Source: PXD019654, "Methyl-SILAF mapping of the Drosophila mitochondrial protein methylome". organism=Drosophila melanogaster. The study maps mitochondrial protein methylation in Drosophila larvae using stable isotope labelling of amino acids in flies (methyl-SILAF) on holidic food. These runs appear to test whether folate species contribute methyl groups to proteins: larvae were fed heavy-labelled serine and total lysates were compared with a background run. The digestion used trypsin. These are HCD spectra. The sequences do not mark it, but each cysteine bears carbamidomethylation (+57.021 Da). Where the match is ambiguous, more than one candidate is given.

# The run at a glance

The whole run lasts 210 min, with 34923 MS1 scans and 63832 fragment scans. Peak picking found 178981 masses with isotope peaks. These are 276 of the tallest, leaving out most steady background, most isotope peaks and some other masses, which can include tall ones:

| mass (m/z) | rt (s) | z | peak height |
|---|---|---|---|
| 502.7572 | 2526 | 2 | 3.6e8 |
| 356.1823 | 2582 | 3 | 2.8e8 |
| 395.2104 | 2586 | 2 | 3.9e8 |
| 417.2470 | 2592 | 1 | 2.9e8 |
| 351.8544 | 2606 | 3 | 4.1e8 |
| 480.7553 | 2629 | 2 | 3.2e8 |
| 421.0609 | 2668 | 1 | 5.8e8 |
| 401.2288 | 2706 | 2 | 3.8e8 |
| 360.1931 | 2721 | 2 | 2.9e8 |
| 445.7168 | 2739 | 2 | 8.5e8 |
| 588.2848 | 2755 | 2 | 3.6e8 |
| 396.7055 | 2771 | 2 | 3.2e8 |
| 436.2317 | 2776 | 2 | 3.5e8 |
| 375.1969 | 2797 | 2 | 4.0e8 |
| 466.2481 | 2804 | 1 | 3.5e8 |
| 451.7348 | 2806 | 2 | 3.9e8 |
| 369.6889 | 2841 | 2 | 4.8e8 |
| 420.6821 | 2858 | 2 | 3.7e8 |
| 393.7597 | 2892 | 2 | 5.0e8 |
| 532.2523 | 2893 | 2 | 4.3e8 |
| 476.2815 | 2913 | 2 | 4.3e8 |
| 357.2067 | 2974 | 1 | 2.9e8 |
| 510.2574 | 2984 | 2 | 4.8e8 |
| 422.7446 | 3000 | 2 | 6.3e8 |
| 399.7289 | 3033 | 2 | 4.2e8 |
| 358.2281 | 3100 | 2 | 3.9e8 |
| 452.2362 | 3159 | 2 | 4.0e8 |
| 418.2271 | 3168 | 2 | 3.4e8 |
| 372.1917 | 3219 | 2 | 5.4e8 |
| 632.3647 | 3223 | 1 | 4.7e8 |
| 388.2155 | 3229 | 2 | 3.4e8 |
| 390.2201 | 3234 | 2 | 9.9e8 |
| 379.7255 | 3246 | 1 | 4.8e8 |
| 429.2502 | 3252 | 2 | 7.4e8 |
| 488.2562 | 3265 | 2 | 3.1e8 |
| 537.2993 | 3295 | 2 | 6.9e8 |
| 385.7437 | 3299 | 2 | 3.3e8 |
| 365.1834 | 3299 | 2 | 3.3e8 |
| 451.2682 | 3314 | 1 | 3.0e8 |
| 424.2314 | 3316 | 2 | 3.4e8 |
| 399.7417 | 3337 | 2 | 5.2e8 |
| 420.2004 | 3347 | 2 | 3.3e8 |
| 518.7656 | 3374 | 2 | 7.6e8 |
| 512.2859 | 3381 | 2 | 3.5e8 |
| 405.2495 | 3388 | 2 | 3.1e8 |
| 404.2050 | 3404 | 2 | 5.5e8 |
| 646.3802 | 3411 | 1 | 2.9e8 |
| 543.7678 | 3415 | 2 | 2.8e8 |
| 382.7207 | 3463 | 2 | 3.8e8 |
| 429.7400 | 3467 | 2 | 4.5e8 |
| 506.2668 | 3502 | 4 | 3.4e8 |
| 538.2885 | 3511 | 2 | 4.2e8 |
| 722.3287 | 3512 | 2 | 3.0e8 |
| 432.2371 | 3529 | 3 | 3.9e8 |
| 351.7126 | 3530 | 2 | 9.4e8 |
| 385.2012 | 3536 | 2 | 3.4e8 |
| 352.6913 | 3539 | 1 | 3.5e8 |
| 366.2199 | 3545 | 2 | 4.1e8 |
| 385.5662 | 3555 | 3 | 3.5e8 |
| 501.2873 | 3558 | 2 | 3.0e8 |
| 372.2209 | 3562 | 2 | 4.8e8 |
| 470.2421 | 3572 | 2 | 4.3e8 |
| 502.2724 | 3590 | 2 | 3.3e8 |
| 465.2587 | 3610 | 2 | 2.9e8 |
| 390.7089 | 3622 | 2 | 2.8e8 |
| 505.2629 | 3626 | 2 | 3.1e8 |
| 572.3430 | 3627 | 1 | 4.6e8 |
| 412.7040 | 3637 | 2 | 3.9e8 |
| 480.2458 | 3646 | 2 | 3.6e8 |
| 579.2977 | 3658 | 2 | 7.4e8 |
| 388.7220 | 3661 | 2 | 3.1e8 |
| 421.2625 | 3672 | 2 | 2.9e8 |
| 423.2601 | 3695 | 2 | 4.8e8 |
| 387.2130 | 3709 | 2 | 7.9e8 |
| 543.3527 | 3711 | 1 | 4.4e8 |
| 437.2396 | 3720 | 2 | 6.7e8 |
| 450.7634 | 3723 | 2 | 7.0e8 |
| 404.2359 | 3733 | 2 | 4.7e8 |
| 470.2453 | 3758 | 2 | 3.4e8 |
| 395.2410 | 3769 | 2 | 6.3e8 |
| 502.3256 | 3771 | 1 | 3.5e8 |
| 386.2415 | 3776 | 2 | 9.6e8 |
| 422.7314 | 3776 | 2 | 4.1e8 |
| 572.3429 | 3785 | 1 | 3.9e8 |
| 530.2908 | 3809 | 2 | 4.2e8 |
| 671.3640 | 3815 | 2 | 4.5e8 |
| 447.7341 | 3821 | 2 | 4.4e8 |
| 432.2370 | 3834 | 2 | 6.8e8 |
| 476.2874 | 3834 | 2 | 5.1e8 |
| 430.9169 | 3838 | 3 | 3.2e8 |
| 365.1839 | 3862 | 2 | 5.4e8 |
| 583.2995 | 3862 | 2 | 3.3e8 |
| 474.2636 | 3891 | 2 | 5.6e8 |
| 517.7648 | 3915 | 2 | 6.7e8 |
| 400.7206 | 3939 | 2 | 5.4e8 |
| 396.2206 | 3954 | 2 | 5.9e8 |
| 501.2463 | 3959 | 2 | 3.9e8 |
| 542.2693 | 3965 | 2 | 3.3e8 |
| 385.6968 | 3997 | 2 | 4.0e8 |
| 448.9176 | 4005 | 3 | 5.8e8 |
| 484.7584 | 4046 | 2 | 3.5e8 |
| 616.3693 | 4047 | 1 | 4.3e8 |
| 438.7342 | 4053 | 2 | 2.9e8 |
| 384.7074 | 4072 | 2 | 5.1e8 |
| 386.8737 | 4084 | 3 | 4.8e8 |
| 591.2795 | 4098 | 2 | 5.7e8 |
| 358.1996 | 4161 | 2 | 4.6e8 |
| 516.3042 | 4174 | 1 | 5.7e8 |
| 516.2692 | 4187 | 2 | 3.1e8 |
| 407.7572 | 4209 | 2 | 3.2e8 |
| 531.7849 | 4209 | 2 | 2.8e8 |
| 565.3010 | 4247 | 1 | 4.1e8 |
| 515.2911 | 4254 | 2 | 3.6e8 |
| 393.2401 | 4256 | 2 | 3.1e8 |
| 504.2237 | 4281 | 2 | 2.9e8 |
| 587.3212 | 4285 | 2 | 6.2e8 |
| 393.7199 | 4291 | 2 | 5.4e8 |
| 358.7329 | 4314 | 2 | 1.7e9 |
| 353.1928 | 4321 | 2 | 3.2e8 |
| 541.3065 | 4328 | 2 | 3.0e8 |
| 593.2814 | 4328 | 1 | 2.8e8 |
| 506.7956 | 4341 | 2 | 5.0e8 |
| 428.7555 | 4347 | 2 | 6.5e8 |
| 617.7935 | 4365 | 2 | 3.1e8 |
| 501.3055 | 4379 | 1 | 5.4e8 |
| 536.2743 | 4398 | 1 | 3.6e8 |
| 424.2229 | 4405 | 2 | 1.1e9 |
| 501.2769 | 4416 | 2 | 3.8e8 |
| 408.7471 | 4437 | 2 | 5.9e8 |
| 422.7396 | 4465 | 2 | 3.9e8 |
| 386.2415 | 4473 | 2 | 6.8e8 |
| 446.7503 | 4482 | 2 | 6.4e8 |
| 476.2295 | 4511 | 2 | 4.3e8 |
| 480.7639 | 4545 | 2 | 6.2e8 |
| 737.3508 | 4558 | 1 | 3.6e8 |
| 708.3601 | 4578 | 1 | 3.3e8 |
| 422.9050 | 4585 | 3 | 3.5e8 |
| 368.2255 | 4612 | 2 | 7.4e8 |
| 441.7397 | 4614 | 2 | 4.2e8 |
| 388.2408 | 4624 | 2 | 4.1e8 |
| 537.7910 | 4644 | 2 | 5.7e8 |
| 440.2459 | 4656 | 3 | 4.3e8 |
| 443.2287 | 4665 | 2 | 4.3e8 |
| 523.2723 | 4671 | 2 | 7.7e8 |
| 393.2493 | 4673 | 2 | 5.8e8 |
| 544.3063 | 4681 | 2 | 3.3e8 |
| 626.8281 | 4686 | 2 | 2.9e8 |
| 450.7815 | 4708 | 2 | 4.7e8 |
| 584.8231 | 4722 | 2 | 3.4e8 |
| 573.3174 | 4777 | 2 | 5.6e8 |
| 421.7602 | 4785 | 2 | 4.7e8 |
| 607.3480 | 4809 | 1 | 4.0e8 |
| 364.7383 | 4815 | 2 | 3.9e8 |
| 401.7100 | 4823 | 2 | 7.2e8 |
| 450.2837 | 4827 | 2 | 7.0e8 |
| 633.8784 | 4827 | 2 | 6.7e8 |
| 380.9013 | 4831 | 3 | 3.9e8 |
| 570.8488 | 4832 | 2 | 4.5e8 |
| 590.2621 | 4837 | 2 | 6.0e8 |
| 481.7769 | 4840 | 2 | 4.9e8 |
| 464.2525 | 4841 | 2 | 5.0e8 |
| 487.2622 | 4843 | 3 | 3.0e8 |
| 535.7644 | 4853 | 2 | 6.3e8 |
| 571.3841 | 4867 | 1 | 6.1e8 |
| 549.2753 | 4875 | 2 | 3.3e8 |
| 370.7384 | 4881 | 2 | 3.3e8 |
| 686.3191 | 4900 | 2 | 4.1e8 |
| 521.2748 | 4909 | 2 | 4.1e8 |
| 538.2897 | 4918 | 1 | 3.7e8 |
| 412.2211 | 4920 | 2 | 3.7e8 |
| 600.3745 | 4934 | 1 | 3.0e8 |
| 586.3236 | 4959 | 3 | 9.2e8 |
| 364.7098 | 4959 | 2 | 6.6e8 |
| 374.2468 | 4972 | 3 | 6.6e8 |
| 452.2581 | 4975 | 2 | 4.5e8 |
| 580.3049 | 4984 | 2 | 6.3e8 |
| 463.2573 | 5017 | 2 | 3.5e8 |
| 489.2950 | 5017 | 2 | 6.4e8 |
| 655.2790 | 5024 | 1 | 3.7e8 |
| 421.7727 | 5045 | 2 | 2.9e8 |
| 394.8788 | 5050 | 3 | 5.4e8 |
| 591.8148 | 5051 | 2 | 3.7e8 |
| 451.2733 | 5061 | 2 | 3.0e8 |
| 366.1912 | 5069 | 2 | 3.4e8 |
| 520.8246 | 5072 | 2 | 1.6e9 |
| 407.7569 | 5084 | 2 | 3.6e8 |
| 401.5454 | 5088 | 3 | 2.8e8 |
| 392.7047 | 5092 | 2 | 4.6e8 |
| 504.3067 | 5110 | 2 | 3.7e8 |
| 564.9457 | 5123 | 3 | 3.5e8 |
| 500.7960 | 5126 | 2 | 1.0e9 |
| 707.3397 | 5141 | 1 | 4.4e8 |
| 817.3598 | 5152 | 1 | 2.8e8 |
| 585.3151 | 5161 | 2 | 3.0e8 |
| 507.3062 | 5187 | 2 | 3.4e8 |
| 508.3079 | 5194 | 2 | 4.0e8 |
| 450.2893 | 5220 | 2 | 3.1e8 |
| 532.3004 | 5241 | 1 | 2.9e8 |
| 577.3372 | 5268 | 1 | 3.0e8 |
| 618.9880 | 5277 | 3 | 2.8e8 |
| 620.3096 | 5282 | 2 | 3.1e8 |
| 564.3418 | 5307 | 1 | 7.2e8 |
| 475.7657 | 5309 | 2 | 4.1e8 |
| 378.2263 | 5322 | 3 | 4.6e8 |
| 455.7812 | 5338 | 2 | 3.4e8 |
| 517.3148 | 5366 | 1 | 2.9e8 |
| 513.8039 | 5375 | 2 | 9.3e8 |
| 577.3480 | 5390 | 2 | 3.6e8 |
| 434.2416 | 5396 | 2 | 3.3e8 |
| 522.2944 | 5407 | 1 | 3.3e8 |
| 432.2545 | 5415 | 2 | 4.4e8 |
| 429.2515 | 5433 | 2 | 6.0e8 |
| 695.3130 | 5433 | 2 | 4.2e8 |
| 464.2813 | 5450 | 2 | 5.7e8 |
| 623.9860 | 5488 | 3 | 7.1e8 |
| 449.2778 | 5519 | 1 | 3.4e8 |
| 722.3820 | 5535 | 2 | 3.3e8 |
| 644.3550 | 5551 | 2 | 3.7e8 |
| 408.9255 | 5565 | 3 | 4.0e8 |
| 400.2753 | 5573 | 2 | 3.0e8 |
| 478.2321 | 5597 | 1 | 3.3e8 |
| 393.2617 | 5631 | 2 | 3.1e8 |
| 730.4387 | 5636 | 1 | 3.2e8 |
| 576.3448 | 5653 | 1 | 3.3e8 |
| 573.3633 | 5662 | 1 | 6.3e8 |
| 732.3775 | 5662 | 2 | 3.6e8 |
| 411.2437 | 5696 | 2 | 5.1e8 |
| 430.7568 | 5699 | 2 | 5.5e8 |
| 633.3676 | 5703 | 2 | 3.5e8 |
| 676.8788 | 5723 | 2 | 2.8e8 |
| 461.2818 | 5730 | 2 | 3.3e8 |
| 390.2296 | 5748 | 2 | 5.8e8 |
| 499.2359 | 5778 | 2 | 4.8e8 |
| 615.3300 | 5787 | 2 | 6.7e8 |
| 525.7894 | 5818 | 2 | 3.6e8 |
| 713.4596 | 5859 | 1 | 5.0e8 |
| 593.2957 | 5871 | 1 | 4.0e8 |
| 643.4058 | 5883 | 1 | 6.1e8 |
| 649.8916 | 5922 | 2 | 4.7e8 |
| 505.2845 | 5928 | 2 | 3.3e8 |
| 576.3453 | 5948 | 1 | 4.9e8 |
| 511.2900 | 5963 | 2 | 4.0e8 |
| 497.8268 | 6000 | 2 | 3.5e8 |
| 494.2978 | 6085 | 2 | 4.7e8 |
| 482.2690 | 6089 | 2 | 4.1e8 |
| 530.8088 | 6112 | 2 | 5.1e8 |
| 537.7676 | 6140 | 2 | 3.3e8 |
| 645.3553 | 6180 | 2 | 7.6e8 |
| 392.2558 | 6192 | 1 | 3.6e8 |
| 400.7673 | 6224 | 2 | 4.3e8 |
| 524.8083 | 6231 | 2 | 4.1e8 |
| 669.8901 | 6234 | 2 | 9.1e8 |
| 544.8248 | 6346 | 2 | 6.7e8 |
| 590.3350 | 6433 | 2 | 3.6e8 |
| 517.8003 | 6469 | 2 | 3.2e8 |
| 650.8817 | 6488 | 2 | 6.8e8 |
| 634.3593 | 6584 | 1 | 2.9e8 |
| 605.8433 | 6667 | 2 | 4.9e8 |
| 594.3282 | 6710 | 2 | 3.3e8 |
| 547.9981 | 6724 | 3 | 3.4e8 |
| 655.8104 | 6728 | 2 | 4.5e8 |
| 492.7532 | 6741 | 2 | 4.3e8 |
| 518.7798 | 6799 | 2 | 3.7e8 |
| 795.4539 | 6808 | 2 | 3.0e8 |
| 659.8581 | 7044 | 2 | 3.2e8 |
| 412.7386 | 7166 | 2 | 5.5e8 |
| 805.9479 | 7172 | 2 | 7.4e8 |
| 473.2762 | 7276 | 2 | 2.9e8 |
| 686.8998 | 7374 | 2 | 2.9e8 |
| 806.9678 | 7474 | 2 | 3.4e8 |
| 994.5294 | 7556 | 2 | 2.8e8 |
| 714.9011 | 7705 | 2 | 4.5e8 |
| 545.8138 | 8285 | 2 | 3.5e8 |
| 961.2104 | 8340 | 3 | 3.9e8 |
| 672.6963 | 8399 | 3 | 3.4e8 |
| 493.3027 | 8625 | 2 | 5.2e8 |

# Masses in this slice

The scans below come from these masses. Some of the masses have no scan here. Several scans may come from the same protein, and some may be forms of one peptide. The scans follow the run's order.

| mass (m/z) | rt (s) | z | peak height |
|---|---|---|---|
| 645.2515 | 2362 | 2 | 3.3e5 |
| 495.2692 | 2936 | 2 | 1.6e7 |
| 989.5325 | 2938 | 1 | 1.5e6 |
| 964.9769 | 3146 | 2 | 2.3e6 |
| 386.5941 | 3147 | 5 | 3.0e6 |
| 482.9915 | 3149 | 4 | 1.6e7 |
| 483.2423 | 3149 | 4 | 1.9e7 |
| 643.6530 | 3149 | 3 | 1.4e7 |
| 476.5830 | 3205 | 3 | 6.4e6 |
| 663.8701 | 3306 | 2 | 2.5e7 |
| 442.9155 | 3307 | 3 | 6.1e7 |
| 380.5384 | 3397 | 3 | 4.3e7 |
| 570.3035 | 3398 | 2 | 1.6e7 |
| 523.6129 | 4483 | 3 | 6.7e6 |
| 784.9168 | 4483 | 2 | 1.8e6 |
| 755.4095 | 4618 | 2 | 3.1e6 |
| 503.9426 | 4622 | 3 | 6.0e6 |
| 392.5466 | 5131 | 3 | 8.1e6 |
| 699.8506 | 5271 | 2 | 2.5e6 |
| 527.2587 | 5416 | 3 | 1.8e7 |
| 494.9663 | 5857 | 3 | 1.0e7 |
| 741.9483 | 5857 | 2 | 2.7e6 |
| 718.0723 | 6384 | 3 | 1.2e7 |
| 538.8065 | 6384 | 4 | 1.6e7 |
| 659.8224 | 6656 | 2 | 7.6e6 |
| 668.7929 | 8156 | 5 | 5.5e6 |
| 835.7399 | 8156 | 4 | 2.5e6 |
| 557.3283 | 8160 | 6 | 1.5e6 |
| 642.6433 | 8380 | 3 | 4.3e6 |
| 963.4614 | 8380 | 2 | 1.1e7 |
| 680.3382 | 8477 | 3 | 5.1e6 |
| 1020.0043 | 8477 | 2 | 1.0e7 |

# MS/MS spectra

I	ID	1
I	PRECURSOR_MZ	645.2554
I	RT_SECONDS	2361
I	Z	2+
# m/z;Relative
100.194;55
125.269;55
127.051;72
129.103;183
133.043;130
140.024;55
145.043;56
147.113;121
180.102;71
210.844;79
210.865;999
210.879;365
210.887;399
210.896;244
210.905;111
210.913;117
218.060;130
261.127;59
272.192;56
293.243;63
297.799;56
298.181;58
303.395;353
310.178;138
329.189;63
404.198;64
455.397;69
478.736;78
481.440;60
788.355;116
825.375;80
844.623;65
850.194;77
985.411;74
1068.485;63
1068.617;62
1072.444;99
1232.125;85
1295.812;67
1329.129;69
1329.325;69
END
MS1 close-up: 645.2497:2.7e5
Fragment matches:
y1-H2O: 129.103
a1: 133.043
y1: 147.113
b2: 218.060
y2: 310.178
y7: 825.375
y8: 985.411
y9: 1072.444
Plausible peptides:
  CGSCSNENAYK | 85%
From: (S)-3-amino-2-methylpropionate transaminase (Gabat, Q8MYV0)

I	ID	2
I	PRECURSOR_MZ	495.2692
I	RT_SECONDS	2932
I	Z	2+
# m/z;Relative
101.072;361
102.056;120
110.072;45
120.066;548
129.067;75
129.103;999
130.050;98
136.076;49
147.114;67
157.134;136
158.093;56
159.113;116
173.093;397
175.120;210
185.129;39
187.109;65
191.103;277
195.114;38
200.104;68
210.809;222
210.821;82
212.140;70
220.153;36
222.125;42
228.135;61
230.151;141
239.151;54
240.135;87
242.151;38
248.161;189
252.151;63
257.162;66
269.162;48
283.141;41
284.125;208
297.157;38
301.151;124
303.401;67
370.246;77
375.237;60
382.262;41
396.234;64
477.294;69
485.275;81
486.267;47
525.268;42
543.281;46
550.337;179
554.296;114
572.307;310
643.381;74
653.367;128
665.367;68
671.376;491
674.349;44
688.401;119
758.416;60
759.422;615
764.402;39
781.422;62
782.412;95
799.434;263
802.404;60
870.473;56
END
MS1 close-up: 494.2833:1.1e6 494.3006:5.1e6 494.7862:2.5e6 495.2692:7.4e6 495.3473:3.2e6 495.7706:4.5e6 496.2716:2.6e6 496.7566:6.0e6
Fragment matches:
imm Q: 101.072
y1-H2O: 102.056
y1: 120.066
y2-H2O: 173.093
y2: 191.103
b2-H2O: 239.151
b2-NH3: 240.135
b2: 257.162
y3-H2O: 301.151
b3: 370.246
b4: 485.275
precursor-H2O++: 486.267
b5-H2O: 554.296
b5: 572.307
a6: 643.381
b6-H2O: 653.367
b6: 671.376
b7-H2O: 781.422
b7-NH3: 782.412
b7: 799.434
b8: 870.473
Plausible peptides:
  KQLDSVQAT | 99%
From: (S)-3-amino-2-methylpropionate transaminase (Gabat, Q8MYV0)

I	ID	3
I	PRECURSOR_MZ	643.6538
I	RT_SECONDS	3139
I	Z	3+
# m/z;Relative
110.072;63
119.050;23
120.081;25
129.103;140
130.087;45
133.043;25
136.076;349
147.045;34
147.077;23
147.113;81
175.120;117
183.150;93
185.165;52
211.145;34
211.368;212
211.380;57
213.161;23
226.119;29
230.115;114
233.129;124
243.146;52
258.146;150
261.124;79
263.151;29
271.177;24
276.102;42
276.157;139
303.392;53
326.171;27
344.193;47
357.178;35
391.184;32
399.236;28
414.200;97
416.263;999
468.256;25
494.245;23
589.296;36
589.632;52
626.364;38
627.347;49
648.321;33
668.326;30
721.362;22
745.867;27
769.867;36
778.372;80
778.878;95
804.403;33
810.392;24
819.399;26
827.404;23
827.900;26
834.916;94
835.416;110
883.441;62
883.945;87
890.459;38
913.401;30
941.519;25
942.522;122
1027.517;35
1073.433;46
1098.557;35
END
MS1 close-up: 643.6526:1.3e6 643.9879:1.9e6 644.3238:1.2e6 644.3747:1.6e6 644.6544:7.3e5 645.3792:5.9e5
Fragment matches:
imm H: 110.072
y1-H2O: 129.103
y1-NH3: 130.087
imm Y: 136.076
y1: 147.113
a2: 233.129
y2-H2O: 258.146
b2: 261.124
y2: 276.157
PLD internal: 326.171
y3: 391.184
ENVA internal: 414.200
y15+++: 589.296
y15+++ isotope: 589.632
y5: 648.321
PLDENV internal: 668.326
y13-NH3++: 769.867
y13++: 778.372
y13++ isotope: 778.878
b14++: 827.404
b14++ isotope: 827.900
y14++: 834.916
y14++ isotope: 835.416
y15++: 883.441
y15++ isotope: 883.945
y7: 890.459
y8: 1027.517
y9: 1098.557
Plausible peptides:
  YPLDENVAHNKKEDEK | 99%
From: (S)-3-amino-2-methylpropionate transaminase (Gabat, Q8MYV0)

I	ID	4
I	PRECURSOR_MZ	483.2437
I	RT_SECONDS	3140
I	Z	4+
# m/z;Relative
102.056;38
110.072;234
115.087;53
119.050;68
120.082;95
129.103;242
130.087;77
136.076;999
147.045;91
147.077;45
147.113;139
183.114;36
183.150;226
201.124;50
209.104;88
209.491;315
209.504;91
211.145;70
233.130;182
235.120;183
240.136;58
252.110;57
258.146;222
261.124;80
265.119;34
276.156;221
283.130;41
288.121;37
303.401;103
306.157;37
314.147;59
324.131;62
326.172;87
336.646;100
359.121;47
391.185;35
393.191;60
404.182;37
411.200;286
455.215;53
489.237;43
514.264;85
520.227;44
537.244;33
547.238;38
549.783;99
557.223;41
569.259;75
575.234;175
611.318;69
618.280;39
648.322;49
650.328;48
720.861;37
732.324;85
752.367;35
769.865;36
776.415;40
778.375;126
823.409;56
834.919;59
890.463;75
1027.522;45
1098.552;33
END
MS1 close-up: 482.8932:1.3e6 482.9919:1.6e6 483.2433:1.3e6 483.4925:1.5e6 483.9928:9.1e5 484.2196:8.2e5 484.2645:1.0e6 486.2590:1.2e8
Fragment matches:
imm E: 102.056
imm H: 110.072
y1-H2O: 129.103
y1-NH3: 130.087
imm Y: 136.076
y1: 147.113
PL-CO internal: 183.150
AH internal: 209.104
PL internal: 211.145
a2: 233.130
HN internal: 252.110
y2-H2O: 258.146
b2: 261.124
y2: 276.156
PLD internal: 326.172
DEN internal: 359.121
y3: 391.185
PLDE internal: 455.215
b4: 489.237
y8++: 514.264
y4: 520.227
y9++: 549.783
PLDEN internal: 569.259
b5: 618.280
y5: 648.322
y12++: 720.861
b6: 732.324
y13-NH3++: 769.865
y6: 776.415
y13++: 778.375
y14++: 834.919
y7: 890.463
y8: 1027.522
y9: 1098.552
Plausible peptides:
  YPLDENVAHNKKEDEK at M+1 | 99%
From: (S)-3-amino-2-methylpropionate transaminase (Gabat, Q8MYV0)

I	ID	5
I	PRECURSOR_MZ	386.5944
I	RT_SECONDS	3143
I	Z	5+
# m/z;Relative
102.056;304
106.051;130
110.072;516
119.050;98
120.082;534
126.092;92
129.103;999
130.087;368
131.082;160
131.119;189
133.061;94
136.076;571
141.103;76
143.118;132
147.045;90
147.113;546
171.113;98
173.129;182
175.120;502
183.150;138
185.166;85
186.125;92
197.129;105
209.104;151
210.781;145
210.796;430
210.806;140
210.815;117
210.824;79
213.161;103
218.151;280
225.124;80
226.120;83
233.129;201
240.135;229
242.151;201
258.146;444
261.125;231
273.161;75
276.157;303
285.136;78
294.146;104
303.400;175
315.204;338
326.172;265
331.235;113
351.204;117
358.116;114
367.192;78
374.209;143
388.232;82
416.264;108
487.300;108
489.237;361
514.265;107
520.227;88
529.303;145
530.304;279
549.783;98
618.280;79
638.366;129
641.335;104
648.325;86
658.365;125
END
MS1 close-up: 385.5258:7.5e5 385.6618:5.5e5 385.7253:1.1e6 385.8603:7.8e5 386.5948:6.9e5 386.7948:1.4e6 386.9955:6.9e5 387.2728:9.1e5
Same neutral mass as scan 3, in a different charge state and at about the same time. Recurring here: scan 3's b2, y1, y2 and y5.
Fragment matches:
imm E: 102.056
imm H: 110.072
y1-H2O: 129.103
y1-NH3: 130.087
imm Y: 136.076
y1: 147.113
a2: 233.129
y2-H2O: 258.146
b2: 261.125
y2: 276.157
PLD internal: 326.172
b3: 374.209
b4: 489.237
y8++: 514.265
y4: 520.227
y9++: 549.783
b5: 618.280
y5: 648.325
Plausible peptides:
  YPLDENVAHNKKEDEK | 99%
From: (S)-3-amino-2-methylpropionate transaminase (Gabat, Q8MYV0)

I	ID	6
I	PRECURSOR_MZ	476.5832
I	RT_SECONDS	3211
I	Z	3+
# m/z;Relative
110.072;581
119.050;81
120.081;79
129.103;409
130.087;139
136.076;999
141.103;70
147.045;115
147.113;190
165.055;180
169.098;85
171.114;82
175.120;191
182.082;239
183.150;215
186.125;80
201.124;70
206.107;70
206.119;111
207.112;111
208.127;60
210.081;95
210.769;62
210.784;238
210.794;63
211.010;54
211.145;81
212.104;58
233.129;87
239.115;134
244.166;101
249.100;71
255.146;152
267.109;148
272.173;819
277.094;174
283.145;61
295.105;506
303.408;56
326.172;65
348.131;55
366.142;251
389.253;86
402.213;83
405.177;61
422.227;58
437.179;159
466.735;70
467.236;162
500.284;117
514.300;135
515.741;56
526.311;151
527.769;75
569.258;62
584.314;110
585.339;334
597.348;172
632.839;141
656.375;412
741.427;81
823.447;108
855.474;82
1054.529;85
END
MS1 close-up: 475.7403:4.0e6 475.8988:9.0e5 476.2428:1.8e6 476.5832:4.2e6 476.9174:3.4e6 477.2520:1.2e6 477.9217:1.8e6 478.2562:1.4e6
Compared with scan 3, this peptide measures about 501.21 Da lighter. Shared peaks include scan 3's y1. Shifted by that mass, divided by the ion's charge: that scan's y7 to 389.253 (y3 here), y8 to 526.311 (y4 here), y9 to 597.348 (y5 here), y13++ to 527.769 (y9++ here), y14++ to 584.314 (y10++ here).
Fragment matches:
imm H: 110.072
y1-H2O: 129.103
y1-NH3: 130.087
imm Y: 136.076
y1: 147.113
a2: 233.129
y4-NH3++: 255.146
PLD internal: 326.172
y3: 389.253
y11+++: 422.227
y4: 526.311
y9++: 527.769
PLDEN internal: 569.258
y10++: 584.314
y5: 597.348
y11++: 632.839
y9: 1054.529
Plausible peptides:
  YPLDENVAHNKK | 99%
From: (S)-3-amino-2-methylpropionate transaminase (Gabat, Q8MYV0)

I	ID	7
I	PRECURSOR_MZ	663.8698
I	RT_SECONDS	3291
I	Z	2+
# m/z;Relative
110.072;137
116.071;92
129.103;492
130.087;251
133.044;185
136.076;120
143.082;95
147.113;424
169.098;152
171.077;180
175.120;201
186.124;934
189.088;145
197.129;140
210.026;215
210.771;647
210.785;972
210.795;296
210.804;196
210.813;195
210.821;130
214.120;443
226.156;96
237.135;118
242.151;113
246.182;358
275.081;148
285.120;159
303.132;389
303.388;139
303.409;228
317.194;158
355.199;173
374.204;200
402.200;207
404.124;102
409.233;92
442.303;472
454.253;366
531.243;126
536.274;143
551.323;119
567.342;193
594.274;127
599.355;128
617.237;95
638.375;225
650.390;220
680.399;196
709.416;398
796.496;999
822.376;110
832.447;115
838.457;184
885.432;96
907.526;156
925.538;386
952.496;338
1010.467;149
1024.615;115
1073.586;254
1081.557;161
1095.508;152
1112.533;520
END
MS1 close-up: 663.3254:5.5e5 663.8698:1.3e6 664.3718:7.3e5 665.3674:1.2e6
Fragment matches:
y1-H2O: 129.103
y1-NH3: 130.087
y1: 147.113
b2-H2O: 171.077
b2: 189.088
y2: 246.182
b3-H2O: 285.120
b3: 303.132
EPK internal: 355.199
a4: 374.204
b4: 402.200
y4: 442.303
b5: 531.243
PKEPV internal: 551.323
PKEPVV internal: 650.390
y7: 796.496
b8: 885.432
y8-H2O: 907.526
y8: 925.538
y9: 1024.615
b10: 1081.557
Plausible peptides:
  STNVEPKEPVVK | 99%
From: (S)-3-amino-2-methylpropionate transaminase (Gabat, Q8MYV0)

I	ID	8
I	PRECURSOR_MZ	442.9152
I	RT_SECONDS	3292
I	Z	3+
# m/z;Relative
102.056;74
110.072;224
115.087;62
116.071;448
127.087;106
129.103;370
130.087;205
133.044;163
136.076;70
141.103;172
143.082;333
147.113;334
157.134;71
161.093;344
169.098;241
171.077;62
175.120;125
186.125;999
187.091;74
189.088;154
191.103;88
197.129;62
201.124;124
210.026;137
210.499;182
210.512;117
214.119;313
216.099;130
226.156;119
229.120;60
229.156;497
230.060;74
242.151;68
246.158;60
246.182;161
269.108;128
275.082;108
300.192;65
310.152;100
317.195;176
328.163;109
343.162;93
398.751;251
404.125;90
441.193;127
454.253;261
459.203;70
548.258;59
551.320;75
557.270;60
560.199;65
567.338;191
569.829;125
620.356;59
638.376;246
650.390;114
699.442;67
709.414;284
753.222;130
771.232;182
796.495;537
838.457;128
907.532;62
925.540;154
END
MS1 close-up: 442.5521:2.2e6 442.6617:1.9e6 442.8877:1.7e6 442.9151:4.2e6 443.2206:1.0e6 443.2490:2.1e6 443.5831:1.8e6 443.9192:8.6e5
Same neutral mass as scan 7, at another charge and at about the same time. The peaks in common include scan 7's b2, y1, y2, y7 and y8.
Fragment matches:
imm E: 102.056
y1-H2O: 129.103
y1-NH3: 130.087
y1: 147.113
a2: 161.093
b2-H2O: 171.077
b2: 189.088
y2-NH3: 229.156
y2: 246.182
NVE internal: 343.162
y7++: 398.751
PKEPV internal: 551.320
y10++: 569.829
y11++: 620.356
PKEPVV internal: 650.390
y6: 699.442
y7: 796.495
y8-H2O: 907.532
y8: 925.540
Plausible peptides:
  STNVEPKEPVVK | 99%
From: (S)-3-amino-2-methylpropionate transaminase (Gabat, Q8MYV0)

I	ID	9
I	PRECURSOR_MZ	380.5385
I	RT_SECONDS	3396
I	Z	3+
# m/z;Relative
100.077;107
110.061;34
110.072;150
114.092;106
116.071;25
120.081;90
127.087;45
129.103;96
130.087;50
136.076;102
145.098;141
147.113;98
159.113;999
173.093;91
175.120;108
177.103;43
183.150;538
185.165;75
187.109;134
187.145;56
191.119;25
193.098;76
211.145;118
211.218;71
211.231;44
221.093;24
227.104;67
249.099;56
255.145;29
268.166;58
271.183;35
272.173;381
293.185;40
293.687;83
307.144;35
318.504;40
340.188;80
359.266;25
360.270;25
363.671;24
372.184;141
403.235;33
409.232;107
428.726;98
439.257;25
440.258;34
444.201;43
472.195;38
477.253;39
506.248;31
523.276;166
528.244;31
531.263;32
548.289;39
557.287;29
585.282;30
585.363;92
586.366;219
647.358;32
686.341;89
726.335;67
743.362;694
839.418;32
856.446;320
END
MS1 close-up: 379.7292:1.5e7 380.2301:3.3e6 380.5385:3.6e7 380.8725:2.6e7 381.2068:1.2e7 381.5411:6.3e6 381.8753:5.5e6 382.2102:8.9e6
Fragment matches:
imm H: 110.072
imm Y: 136.076
a2: 159.113
y1: 175.120
PL-CO internal: 183.150
b2: 187.109
GY-CO internal: 193.098
PL internal: 211.145
GY internal: 221.093
y2-NH3: 255.145
PLG internal: 268.166
y2: 272.173
y8+++: 318.504
y6-NH3++: 363.671
y6++: 372.184
y3: 409.232
y7++: 428.726
GYNH internal: 472.195
y8++: 477.253
y4-NH3: 506.248
y4: 523.276
y5: 686.341
y6-NH3: 726.335
y6: 743.362
y7-NH3: 839.418
y7: 856.446
Plausible peptides:
  SVPLGYNHPR | 99%
From: (S)-3-amino-2-methylpropionate transaminase (Gabat, Q8MYV0)

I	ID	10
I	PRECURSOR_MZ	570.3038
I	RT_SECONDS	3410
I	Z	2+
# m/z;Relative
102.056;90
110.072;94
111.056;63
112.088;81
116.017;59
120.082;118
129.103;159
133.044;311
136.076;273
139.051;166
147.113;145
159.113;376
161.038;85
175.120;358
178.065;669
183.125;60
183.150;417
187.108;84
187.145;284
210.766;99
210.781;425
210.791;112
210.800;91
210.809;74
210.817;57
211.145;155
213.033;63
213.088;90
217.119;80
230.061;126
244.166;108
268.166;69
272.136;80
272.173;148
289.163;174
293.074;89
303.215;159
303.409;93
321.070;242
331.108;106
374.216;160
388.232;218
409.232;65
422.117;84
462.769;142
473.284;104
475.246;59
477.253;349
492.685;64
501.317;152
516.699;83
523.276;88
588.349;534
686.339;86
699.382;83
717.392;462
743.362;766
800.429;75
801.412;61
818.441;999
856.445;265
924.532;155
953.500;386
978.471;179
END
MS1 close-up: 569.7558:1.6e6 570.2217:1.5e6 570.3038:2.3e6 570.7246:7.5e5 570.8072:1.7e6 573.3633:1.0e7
Same neutral mass as scan 9, at another charge and at about the same time. The peaks in common include that scan's y1, y2, y3, y4, y5, y6, y7 and y8++.
Fragment matches:
imm H: 110.072
imm R-NH3: 112.088
imm Y: 136.076
a2: 159.113
y1: 175.120
b2: 187.108
PLG internal: 268.166
y2: 272.173
y3: 409.232
y8++: 477.253
y4: 523.276
y5: 686.339
y6: 743.362
y7: 856.445
y8: 953.500
Plausible peptides:
  SVPLGYNHPR | 99%
From: (S)-3-amino-2-methylpropionate transaminase (Gabat, Q8MYV0)

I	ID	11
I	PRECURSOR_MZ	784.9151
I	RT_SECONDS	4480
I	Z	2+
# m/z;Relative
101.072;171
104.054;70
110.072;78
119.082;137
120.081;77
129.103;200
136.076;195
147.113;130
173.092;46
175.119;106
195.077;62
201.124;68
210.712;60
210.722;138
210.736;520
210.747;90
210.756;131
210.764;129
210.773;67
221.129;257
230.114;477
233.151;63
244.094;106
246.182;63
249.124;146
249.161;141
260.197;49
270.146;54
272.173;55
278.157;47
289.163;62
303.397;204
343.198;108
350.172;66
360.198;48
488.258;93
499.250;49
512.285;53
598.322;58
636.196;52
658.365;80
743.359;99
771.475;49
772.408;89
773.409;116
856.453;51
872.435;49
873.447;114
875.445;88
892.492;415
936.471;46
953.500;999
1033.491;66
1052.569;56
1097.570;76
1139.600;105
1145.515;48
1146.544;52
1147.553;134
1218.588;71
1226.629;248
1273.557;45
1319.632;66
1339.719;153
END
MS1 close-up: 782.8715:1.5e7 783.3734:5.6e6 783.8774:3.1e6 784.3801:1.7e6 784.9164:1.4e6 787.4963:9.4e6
Relative to scan 9, this peptide measures about 429.22 Da heavier. Recurring here: scan 9's y1, y2, y6 and y7.
Fragment matches:
imm Q: 101.072
imm H: 110.072
imm Y: 136.076
y1: 175.119
b2: 230.114
y2: 272.173
b3: 343.198
b5-H2O: 499.250
b6-H2O: 598.322
y6: 743.359
y7: 856.453
y8-NH3: 936.471
y8: 953.500
y9: 1052.569
y10: 1139.600
y11: 1226.629
y12: 1339.719
Plausible peptides:
  TQISSVPLGYNHPR | 99%
From: (S)-3-amino-2-methylpropionate transaminase (Gabat, Q8MYV0)

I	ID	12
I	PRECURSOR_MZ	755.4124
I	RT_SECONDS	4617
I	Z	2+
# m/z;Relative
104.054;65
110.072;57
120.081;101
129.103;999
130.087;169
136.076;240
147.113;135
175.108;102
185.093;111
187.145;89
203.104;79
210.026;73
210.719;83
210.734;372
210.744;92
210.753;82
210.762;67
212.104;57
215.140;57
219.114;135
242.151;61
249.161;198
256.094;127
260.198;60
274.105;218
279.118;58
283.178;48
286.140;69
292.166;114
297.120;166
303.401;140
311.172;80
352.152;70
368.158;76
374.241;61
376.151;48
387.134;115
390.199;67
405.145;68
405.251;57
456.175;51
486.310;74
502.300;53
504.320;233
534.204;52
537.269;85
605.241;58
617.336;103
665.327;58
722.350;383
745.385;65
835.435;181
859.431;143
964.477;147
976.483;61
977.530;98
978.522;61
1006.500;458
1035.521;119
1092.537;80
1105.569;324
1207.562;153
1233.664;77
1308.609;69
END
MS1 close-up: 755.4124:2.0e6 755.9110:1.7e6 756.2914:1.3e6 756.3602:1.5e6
Fragment matches:
imm F: 120.081
y1-H2O: 129.103
y1-NH3: 130.087
imm Y: 136.076
y1: 147.113
a2: 249.161
y2: 260.198
y3: 374.241
b3: 405.251
b4-H2O: 486.310
y4: 502.300
b4: 504.320
y10++: 617.336
y6: 745.385
y7: 859.431
y8: 1006.500
y9: 1105.569
y10: 1233.664
Plausible peptides:
  LYKVFNNEQNLK | 99%
From: a variant or close relative of (S)-3-amino-2-methylpropionate transaminase (Gabat, Q8MYV0)

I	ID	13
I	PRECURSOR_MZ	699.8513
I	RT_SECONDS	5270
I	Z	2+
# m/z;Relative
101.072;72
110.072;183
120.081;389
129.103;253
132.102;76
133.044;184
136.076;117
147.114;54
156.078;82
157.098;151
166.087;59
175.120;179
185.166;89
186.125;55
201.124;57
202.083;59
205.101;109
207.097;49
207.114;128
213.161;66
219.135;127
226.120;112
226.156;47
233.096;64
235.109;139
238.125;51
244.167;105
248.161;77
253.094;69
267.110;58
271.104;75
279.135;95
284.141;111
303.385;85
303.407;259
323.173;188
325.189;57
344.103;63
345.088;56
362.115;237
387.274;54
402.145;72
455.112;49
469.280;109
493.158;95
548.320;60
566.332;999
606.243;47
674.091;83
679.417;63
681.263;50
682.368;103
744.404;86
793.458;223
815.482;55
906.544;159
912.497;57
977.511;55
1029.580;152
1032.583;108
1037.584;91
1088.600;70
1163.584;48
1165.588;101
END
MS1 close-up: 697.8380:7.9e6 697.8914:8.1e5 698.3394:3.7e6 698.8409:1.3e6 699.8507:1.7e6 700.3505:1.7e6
Fragment matches:
y1-H2O: 129.103
imm C(cam): 133.044
y1: 147.114
b2: 202.083
PGA internal: 226.120
y2-H2O: 226.156
y2: 244.167
PPGA internal: 323.173
NIP internal: 325.189
b3-H2O: 344.103
b3-NH3: 345.088
b3: 362.115
y5: 469.280
b4: 493.158
y6: 566.332
b5: 606.243
y7: 679.417
y8: 793.458
y9: 906.544
y10: 1037.584
Plausible peptides:
  NSCMINIPPGAPK | 99%
From: (S)-3-amino-2-methylpropionate transaminase (Gabat, Q8MYV0)

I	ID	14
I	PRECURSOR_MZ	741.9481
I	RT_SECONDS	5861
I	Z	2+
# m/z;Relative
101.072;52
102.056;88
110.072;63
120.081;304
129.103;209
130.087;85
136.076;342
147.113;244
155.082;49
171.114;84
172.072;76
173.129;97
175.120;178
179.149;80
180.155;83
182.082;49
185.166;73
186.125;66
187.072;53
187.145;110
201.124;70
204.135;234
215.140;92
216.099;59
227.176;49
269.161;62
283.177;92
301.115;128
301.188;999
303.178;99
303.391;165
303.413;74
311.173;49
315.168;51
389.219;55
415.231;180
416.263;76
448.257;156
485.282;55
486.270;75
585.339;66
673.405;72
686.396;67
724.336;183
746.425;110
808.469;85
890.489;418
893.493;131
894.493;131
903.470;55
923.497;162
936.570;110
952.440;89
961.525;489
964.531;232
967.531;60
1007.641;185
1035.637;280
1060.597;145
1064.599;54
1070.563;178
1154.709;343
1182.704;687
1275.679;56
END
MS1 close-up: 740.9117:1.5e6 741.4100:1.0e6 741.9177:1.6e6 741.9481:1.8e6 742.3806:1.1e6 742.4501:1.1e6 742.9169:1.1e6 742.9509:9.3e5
Fragment matches:
imm F: 120.081
y1-H2O: 129.103
y1-NH3: 130.087
y1: 147.113
y2-H2O: 186.125
a2: 187.145
y2: 204.135
b2: 215.140
y3-H2O: 283.177
y3: 301.188
y4: 448.257
PALGVF internal: 585.339
b9: 936.570
a10: 1007.641
b10: 1035.637
a11: 1154.709
b11: 1182.704
Plausible peptides:
  TLINRPALGVFPGK | 90%
From: (S)-3-amino-2-methylpropionate transaminase (Gabat, Q8MYV0)

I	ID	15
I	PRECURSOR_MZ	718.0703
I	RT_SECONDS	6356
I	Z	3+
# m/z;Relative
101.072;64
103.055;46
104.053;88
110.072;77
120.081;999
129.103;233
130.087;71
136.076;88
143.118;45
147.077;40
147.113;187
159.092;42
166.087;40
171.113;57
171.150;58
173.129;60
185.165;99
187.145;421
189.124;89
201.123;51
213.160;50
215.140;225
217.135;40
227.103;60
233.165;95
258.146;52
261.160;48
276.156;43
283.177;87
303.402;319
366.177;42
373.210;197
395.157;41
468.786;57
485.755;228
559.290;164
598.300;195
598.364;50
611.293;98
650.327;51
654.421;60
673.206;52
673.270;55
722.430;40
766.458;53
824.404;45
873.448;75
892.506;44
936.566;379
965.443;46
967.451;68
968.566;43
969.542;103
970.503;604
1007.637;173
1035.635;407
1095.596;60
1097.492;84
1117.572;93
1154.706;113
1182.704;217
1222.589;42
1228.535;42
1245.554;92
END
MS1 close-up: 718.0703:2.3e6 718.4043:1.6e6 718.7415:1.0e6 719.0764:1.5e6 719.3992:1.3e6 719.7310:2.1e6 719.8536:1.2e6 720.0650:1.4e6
Relative to scan 14, the neutral mass is about 669.31 Da heavier. The peaks in common include scan 14's b2, b9, b10, b11 and y1. Moved by the same mass: that scan's y2 to 873.448 (y7 here), y3 to 970.503 (y8 here), y4 to 1117.572 (y9 here).
Fragment matches:
imm F: 120.081
y1-H2O: 129.103
y1-NH3: 130.087
LG-CO internal: 143.118
y1: 147.113
imm W: 159.092
LG internal: 171.113
a2: 187.145
b2: 215.140
PE internal: 227.103
y2-H2O: 258.146
y2: 276.156
PGK internal: 283.177
y3: 373.210
b9++: 468.786
y8++: 485.755
y4: 559.290
PGKEW internal: 598.300
b5: 598.364
b7: 766.458
y7: 873.448
b9: 936.566
y17++: 969.542
y8: 970.503
a10: 1007.637
b10: 1035.635
y9: 1117.572
a11: 1154.706
b11: 1182.704
Plausible peptides:
  TLINRPALGVFPGKEWPEK | 99%
From: a variant or close relative of (S)-3-amino-2-methylpropionate transaminase (Gabat, Q8MYV0)

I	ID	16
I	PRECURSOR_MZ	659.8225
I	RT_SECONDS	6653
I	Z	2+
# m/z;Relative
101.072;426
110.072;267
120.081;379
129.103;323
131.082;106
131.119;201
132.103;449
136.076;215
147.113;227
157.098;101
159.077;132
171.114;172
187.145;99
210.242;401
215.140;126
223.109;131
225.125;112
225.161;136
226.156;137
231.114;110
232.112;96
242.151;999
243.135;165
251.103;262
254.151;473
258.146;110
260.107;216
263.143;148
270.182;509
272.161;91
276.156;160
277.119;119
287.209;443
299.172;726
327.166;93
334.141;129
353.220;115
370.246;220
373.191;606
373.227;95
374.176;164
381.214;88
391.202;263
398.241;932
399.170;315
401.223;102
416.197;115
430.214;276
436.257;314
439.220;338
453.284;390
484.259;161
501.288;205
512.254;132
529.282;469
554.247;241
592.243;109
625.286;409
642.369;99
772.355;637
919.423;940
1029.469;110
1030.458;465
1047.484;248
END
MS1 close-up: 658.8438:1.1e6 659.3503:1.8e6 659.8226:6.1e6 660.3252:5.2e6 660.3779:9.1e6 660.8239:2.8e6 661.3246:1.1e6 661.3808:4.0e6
Fragment matches:
imm Q: 101.072
imm F: 120.081
y1-H2O: 129.103
a2: 131.082
imm Y: 136.076
y1: 147.113
b2: 159.077
b3-H2O: 254.151
y2-H2O: 258.146
b3: 272.161
y2: 276.156
FAD internal: 334.141
y3: 439.220
b5-H2O: 529.282
y4: 554.247
y5: 625.286
y6: 772.355
y7: 919.423
y8-H2O: 1029.469
y8-NH3: 1030.458
y8: 1047.484
Plausible peptides:
  GTIQFFADYEK | 99%
From: (S)-3-amino-2-methylpropionate transaminase (Gabat, Q8MYV0)

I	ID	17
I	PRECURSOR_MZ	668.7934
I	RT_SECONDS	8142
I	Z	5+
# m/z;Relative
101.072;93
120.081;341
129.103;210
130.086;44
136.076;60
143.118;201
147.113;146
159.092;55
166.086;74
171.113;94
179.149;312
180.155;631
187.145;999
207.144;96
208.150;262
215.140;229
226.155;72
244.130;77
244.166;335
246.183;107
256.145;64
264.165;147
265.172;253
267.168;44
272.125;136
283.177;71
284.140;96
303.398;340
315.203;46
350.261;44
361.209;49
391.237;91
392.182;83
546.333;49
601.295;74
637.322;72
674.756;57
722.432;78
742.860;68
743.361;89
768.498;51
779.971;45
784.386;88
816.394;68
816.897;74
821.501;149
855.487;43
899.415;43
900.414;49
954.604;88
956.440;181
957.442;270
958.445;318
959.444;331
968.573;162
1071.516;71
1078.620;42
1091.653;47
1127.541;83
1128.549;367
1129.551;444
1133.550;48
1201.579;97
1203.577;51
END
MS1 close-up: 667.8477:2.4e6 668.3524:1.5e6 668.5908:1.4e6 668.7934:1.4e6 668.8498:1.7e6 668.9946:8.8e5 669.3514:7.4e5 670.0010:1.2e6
Fragment matches:
imm F: 120.081
y1-H2O: 129.103
y1-NH3: 130.086
y1: 147.113
imm W: 159.092
a2: 187.145
b2: 215.140
y2-H2O: 226.155
y2: 244.166
PGK internal: 283.177
y3: 315.203
y10++: 546.333
y13-H2O++: 722.432
y7: 768.498
y14++: 779.971
y9: 954.604
y19++: 1078.620
y10: 1091.653
Plausible peptides:
  TLINRPALGVFPGKEWPEKLHSVLLNIAPK at M+2 | 85%
From: a variant or close relative of (S)-3-amino-2-methylpropionate transaminase (Gabat, Q8MYV0)

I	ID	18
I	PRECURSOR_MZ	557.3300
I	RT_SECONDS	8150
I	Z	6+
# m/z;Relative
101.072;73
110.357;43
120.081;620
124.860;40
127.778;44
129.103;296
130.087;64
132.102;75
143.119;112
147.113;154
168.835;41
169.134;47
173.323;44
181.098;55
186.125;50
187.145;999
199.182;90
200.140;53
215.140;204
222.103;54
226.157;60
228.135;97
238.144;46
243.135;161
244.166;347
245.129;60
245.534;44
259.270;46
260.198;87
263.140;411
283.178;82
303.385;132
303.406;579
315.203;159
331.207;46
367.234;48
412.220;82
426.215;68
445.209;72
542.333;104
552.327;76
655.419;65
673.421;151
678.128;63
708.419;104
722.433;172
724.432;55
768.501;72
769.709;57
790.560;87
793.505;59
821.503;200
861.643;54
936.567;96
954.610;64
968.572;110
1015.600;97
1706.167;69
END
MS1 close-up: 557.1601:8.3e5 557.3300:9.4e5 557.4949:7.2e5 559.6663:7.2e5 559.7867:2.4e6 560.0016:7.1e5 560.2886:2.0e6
Fragment matches:
imm F: 120.081
y1-H2O: 129.103
y1-NH3: 130.087
y1: 147.113
GK internal: 186.125
a2: 187.145
IN-CO internal: 200.140
b2: 215.140
y2-H2O: 226.157
IN internal: 228.135
y2: 244.166
FP internal: 245.129
PGK internal: 283.178
y3: 315.203
PGKE internal: 412.220
y5: 542.333
y6: 655.419
b14-NH3++: 724.432
y7: 768.501
b9: 936.567
y9: 954.610
Plausible peptides:
  TLINRPALGVFPGKEWPEKLHSVLLNIAPK at M+1 | 90%
From: a variant or close relative of (S)-3-amino-2-methylpropionate transaminase (Gabat, Q8MYV0)

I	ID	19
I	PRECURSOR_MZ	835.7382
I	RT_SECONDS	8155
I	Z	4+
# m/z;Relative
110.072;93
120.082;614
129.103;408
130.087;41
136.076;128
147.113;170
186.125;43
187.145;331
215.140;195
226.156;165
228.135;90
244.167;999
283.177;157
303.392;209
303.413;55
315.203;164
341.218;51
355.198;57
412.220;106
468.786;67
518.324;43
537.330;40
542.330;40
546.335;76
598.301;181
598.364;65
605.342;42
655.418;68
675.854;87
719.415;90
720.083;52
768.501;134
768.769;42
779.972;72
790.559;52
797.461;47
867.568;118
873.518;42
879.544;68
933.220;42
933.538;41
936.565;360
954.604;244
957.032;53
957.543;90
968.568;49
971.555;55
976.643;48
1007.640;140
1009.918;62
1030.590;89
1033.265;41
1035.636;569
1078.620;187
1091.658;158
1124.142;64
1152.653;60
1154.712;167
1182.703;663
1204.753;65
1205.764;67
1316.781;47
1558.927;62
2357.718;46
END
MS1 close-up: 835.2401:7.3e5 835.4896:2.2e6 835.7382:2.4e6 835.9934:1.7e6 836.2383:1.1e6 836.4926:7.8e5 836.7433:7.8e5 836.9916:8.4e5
Fragment matches:
imm H: 110.072
imm F: 120.082
y1-H2O: 129.103
y1-NH3: 130.087
y1: 147.113
GK internal: 186.125
a2: 187.145
b2: 215.140
y2-H2O: 226.156
IN internal: 228.135
y2: 244.167
PGK internal: 283.177
y3: 315.203
LIN internal: 341.218
PEK internal: 355.198
PGKE internal: 412.220
b9++: 468.786
b10++: 518.324
y10-H2O++: 537.330
y5: 542.330
y10++: 546.335
PGKEW internal: 598.301
b5: 598.364
PEKLH internal: 605.342
y6: 655.418
y19+++: 719.415
y7: 768.501
y14++: 779.972
b15++: 797.461
y8: 867.568
b8: 879.544
b9: 936.565
y9: 954.604
a10: 1007.640
b10: 1035.636
y19++: 1078.620
y10: 1091.658
b20++: 1124.142
a11: 1154.712
b11: 1182.703
y11: 1204.753
y11 isotope: 1205.764
y14: 1558.927
Plausible peptides:
  TLINRPALGVFPGKEWPEKLHSVLLNIAPK at M+2 | 99%
From: a variant or close relative of (S)-3-amino-2-methylpropionate transaminase (Gabat, Q8MYV0)

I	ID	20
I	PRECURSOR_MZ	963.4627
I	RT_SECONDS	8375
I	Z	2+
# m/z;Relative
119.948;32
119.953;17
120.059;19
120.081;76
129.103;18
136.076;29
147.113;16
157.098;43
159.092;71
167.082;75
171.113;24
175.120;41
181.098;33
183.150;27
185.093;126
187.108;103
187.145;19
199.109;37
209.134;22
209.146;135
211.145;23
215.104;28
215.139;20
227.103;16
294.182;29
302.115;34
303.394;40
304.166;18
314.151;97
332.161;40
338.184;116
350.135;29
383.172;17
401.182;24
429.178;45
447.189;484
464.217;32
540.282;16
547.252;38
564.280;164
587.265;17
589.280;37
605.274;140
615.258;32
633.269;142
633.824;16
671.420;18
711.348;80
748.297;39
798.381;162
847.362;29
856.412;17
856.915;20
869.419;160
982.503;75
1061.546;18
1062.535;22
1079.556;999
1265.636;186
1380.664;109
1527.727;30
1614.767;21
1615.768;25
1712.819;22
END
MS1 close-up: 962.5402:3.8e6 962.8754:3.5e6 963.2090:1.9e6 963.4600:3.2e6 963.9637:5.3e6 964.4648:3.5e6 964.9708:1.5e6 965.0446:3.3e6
Fragment matches:
imm F: 120.081
imm Y: 136.076
PS-CO internal: 157.098
imm W: 159.092
PS-H2O internal: 167.082
y1: 175.120
PI-CO internal: 183.150
PS internal: 185.093
a2: 187.108
PE-CO internal: 199.109
PI internal: 211.145
b2: 215.104
PE internal: 227.103
DW internal: 302.115
PSF-H2O internal: 314.151
PSF internal: 332.161
y2: 338.184
SFD internal: 350.135
PSFD internal: 447.189
y9++: 540.282
y4-NH3: 547.252
y4: 564.280
PSFDW internal: 633.269
y5: 711.348
y6: 798.381
b7: 847.362
y14++: 856.412
y14++ isotope: 856.915
y7: 869.419
y8: 982.503
y9-H2O: 1061.546
y9-NH3: 1062.535
y9: 1079.556
y10: 1265.636
y11: 1380.664
y12: 1527.727
y13: 1614.767
y13 isotope: 1615.768
Plausible peptides:
  DVPSFDWPIASFPEYR | 99%
From: (S)-3-amino-2-methylpropionate transaminase (Gabat, Q8MYV0)

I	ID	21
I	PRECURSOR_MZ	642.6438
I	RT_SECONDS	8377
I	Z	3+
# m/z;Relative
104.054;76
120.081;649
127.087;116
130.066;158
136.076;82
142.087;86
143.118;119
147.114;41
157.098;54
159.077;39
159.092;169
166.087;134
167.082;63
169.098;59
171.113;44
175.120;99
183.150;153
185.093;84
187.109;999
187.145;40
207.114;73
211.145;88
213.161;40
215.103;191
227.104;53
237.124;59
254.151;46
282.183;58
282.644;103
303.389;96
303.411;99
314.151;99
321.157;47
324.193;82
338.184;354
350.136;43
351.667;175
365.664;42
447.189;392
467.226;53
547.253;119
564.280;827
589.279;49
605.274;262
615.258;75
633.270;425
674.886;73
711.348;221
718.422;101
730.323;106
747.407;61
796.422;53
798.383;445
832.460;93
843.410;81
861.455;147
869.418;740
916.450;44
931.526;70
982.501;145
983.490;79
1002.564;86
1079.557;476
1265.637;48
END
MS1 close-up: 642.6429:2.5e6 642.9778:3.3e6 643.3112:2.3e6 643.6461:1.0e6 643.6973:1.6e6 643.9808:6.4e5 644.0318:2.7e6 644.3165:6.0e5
The same neutral mass as scan 20, in a different charge state and at about the same time. Shared peaks include that scan's y2, y4, y5, y6, y7, y8, y9 and y10.
Fragment matches:
imm F: 120.081
imm Y: 136.076
PS-CO internal: 157.098
AS internal: 159.077
imm W: 159.092
PS-H2O internal: 167.082
y1: 175.120
PI-CO internal: 183.150
PS internal: 185.093
a2: 187.109
PI internal: 211.145
b2: 215.103
PE internal: 227.104
PIA internal: 282.183
y4++: 282.644
y2-NH3: 321.157
y2: 338.184
SFD internal: 350.136
PSFD internal: 447.189
y3: 467.226
y4-NH3: 547.253
y4: 564.280
PSFDW internal: 633.270
y5: 711.348
PSFDWP internal: 730.323
y6: 798.383
y7: 869.418
y8: 982.501
y9: 1079.557
y10: 1265.637
Plausible peptides:
  DVPSFDWPIASFPEYR | 99%
From: (S)-3-amino-2-methylpropionate transaminase (Gabat, Q8MYV0)

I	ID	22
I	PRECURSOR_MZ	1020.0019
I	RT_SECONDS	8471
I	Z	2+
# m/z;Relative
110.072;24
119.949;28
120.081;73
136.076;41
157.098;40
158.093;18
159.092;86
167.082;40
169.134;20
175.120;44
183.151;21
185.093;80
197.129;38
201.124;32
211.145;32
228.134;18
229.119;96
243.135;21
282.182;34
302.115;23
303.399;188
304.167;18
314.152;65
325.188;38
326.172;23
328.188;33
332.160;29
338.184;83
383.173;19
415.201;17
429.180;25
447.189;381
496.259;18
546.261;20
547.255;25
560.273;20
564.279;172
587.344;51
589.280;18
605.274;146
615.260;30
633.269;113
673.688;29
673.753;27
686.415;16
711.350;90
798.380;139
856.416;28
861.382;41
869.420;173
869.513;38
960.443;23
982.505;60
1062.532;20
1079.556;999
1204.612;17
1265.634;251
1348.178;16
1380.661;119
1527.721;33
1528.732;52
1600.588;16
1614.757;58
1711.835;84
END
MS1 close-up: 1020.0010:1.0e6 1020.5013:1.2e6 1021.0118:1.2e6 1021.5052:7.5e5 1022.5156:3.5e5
Compared with scan 20, the neutral mass is about 113.08 Da heavier. Shared peaks include scan 20's y7, y8, y9, y10, y11, y12, y13 and y14++. Moved by the same mass: that scan's b2 to 328.188 (b3 here), b7 to 960.443 (b8 here).
Fragment matches:
imm F: 120.081
imm Y: 136.076
PS-CO internal: 157.098
y1-NH3: 158.093
imm W: 159.092
PS-H2O internal: 167.082
VP-CO internal: 169.134
y1: 175.120
PI-CO internal: 183.151
PS internal: 185.093
VP internal: 197.129
a2: 201.124
PI internal: 211.145
b2: 229.119
PIA internal: 282.182
DW internal: 302.115
PSF-H2O internal: 314.152
b3: 328.188
PSF internal: 332.160
y2: 338.184
PSFD internal: 447.189
y4-NH3: 547.255
y4: 564.279
PSFDW internal: 633.269
y5: 711.350
y6: 798.380
y14++: 856.416
y7: 869.420
b8: 960.443
y8: 982.505
y9-NH3: 1062.532
y9: 1079.556
y10: 1265.634
y11: 1380.661
y12: 1527.721
y12 isotope: 1528.732
y13: 1614.757
Plausible peptides:
  LDVPSFDWPIASFPEYR | 99%
From: (S)-3-amino-2-methylpropionate transaminase (Gabat, Q8MYV0)

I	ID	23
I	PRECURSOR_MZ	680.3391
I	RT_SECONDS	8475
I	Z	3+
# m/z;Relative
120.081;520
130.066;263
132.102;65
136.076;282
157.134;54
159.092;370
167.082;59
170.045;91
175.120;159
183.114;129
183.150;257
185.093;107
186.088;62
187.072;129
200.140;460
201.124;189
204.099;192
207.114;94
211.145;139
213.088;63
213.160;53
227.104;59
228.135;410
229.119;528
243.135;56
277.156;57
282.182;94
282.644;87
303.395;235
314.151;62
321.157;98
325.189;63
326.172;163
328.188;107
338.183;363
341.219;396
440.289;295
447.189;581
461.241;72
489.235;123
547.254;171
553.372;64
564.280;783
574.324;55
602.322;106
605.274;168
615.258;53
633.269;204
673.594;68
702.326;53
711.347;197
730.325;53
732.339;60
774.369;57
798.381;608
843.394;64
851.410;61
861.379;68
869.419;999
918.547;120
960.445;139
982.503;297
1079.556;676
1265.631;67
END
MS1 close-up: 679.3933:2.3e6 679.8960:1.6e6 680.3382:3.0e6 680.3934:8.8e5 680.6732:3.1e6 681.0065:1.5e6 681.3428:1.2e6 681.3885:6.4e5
Same neutral mass as scan 22, at another charge and at about the same time. Shared peaks include that scan's y2, y4, y5, y6, y7, y8, y9 and y10.
Fragment matches:
imm F: 120.081
imm Y: 136.076
imm W: 159.092
PS-H2O internal: 167.082
y1: 175.120
PI-CO internal: 183.150
PS internal: 185.093
a2: 201.124
PI internal: 211.145
PE internal: 227.104
b2: 229.119
PIA internal: 282.182
y4++: 282.644
y2-NH3: 321.157
b3: 328.188
y2: 338.183
PSFD internal: 447.189
y4-NH3: 547.254
y4: 564.280
PSFDW internal: 633.269
y5: 711.347
PSFDWP internal: 730.325
b7: 774.369
y6: 798.381
y7-H2O: 851.410
y7: 869.419
b8: 960.445
y8: 982.503
y9: 1079.556
y10: 1265.631
Plausible peptides:
  LDVPSFDWPIASFPEYR | 99%
From: (S)-3-amino-2-methylpropionate transaminase (Gabat, Q8MYV0)

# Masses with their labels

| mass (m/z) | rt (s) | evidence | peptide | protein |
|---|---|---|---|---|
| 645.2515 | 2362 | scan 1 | CGSCSNENAYK | Gabat |
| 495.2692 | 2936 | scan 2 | KQLDSVQAT | Gabat |
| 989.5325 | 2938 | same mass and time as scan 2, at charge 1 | KQLDSVQAT | Gabat |
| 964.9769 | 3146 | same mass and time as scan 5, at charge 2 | YPLDENVAHNKKEDEK | Gabat |
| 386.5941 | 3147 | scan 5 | YPLDENVAHNKKEDEK | Gabat |
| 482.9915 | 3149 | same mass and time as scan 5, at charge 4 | YPLDENVAHNKKEDEK | Gabat |
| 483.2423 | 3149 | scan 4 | YPLDENVAHNKKEDEK at M+1 | Gabat |
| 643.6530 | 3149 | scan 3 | YPLDENVAHNKKEDEK | Gabat |
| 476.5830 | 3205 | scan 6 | YPLDENVAHNKK | Gabat |
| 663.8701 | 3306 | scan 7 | STNVEPKEPVVK | Gabat |
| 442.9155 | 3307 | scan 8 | STNVEPKEPVVK | Gabat |
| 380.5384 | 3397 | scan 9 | SVPLGYNHPR | Gabat |
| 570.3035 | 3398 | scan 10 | SVPLGYNHPR | Gabat |
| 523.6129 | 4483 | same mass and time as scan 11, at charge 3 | TQISSVPLGYNHPR | Gabat |
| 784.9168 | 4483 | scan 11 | TQISSVPLGYNHPR | Gabat |
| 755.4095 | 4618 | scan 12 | LYKVFNNEQNLK | a variant or close relative of Gabat |
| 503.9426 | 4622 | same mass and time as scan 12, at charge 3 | LYKVFNNEQNLK | a variant or close relative of Gabat |
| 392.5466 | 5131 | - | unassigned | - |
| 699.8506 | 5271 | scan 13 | NSCMINIPPGAPK | Gabat |
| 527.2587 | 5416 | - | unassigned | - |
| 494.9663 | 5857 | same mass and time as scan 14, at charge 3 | TLINRPALGVFPGK | Gabat |
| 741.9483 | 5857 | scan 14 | TLINRPALGVFPGK | Gabat |
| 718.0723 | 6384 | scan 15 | TLINRPALGVFPGKEWPEK | a variant or close relative of Gabat |
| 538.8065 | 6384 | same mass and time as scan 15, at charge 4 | TLINRPALGVFPGKEWPEK | a variant or close relative of Gabat |
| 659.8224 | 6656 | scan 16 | GTIQFFADYEK | Gabat |
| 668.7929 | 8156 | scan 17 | TLINRPALGVFPGKEWPEKLHSVLLNIAPK at M+2 | a variant or close relative of Gabat |
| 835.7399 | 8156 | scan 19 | TLINRPALGVFPGKEWPEKLHSVLLNIAPK at M+2 | a variant or close relative of Gabat |
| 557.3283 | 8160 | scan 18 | TLINRPALGVFPGKEWPEKLHSVLLNIAPK at M+1 | a variant or close relative of Gabat |
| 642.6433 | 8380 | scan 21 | DVPSFDWPIASFPEYR | Gabat |
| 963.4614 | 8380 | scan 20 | DVPSFDWPIASFPEYR | Gabat |
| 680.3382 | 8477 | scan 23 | LDVPSFDWPIASFPEYR | Gabat |
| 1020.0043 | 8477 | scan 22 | LDVPSFDWPIASFPEYR | Gabat |

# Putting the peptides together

- Scans 1, 2, 3, 4, 5, 6, 7, 8, 9, 10, 11, 12, 13, 14, 15, 16, 17, 18, 19, 20, 21, 22 and 23: 15 peptides of (S)-3-amino-2-methylpropionate transaminase (Gabat, Q8MYV0) or of its close relatives.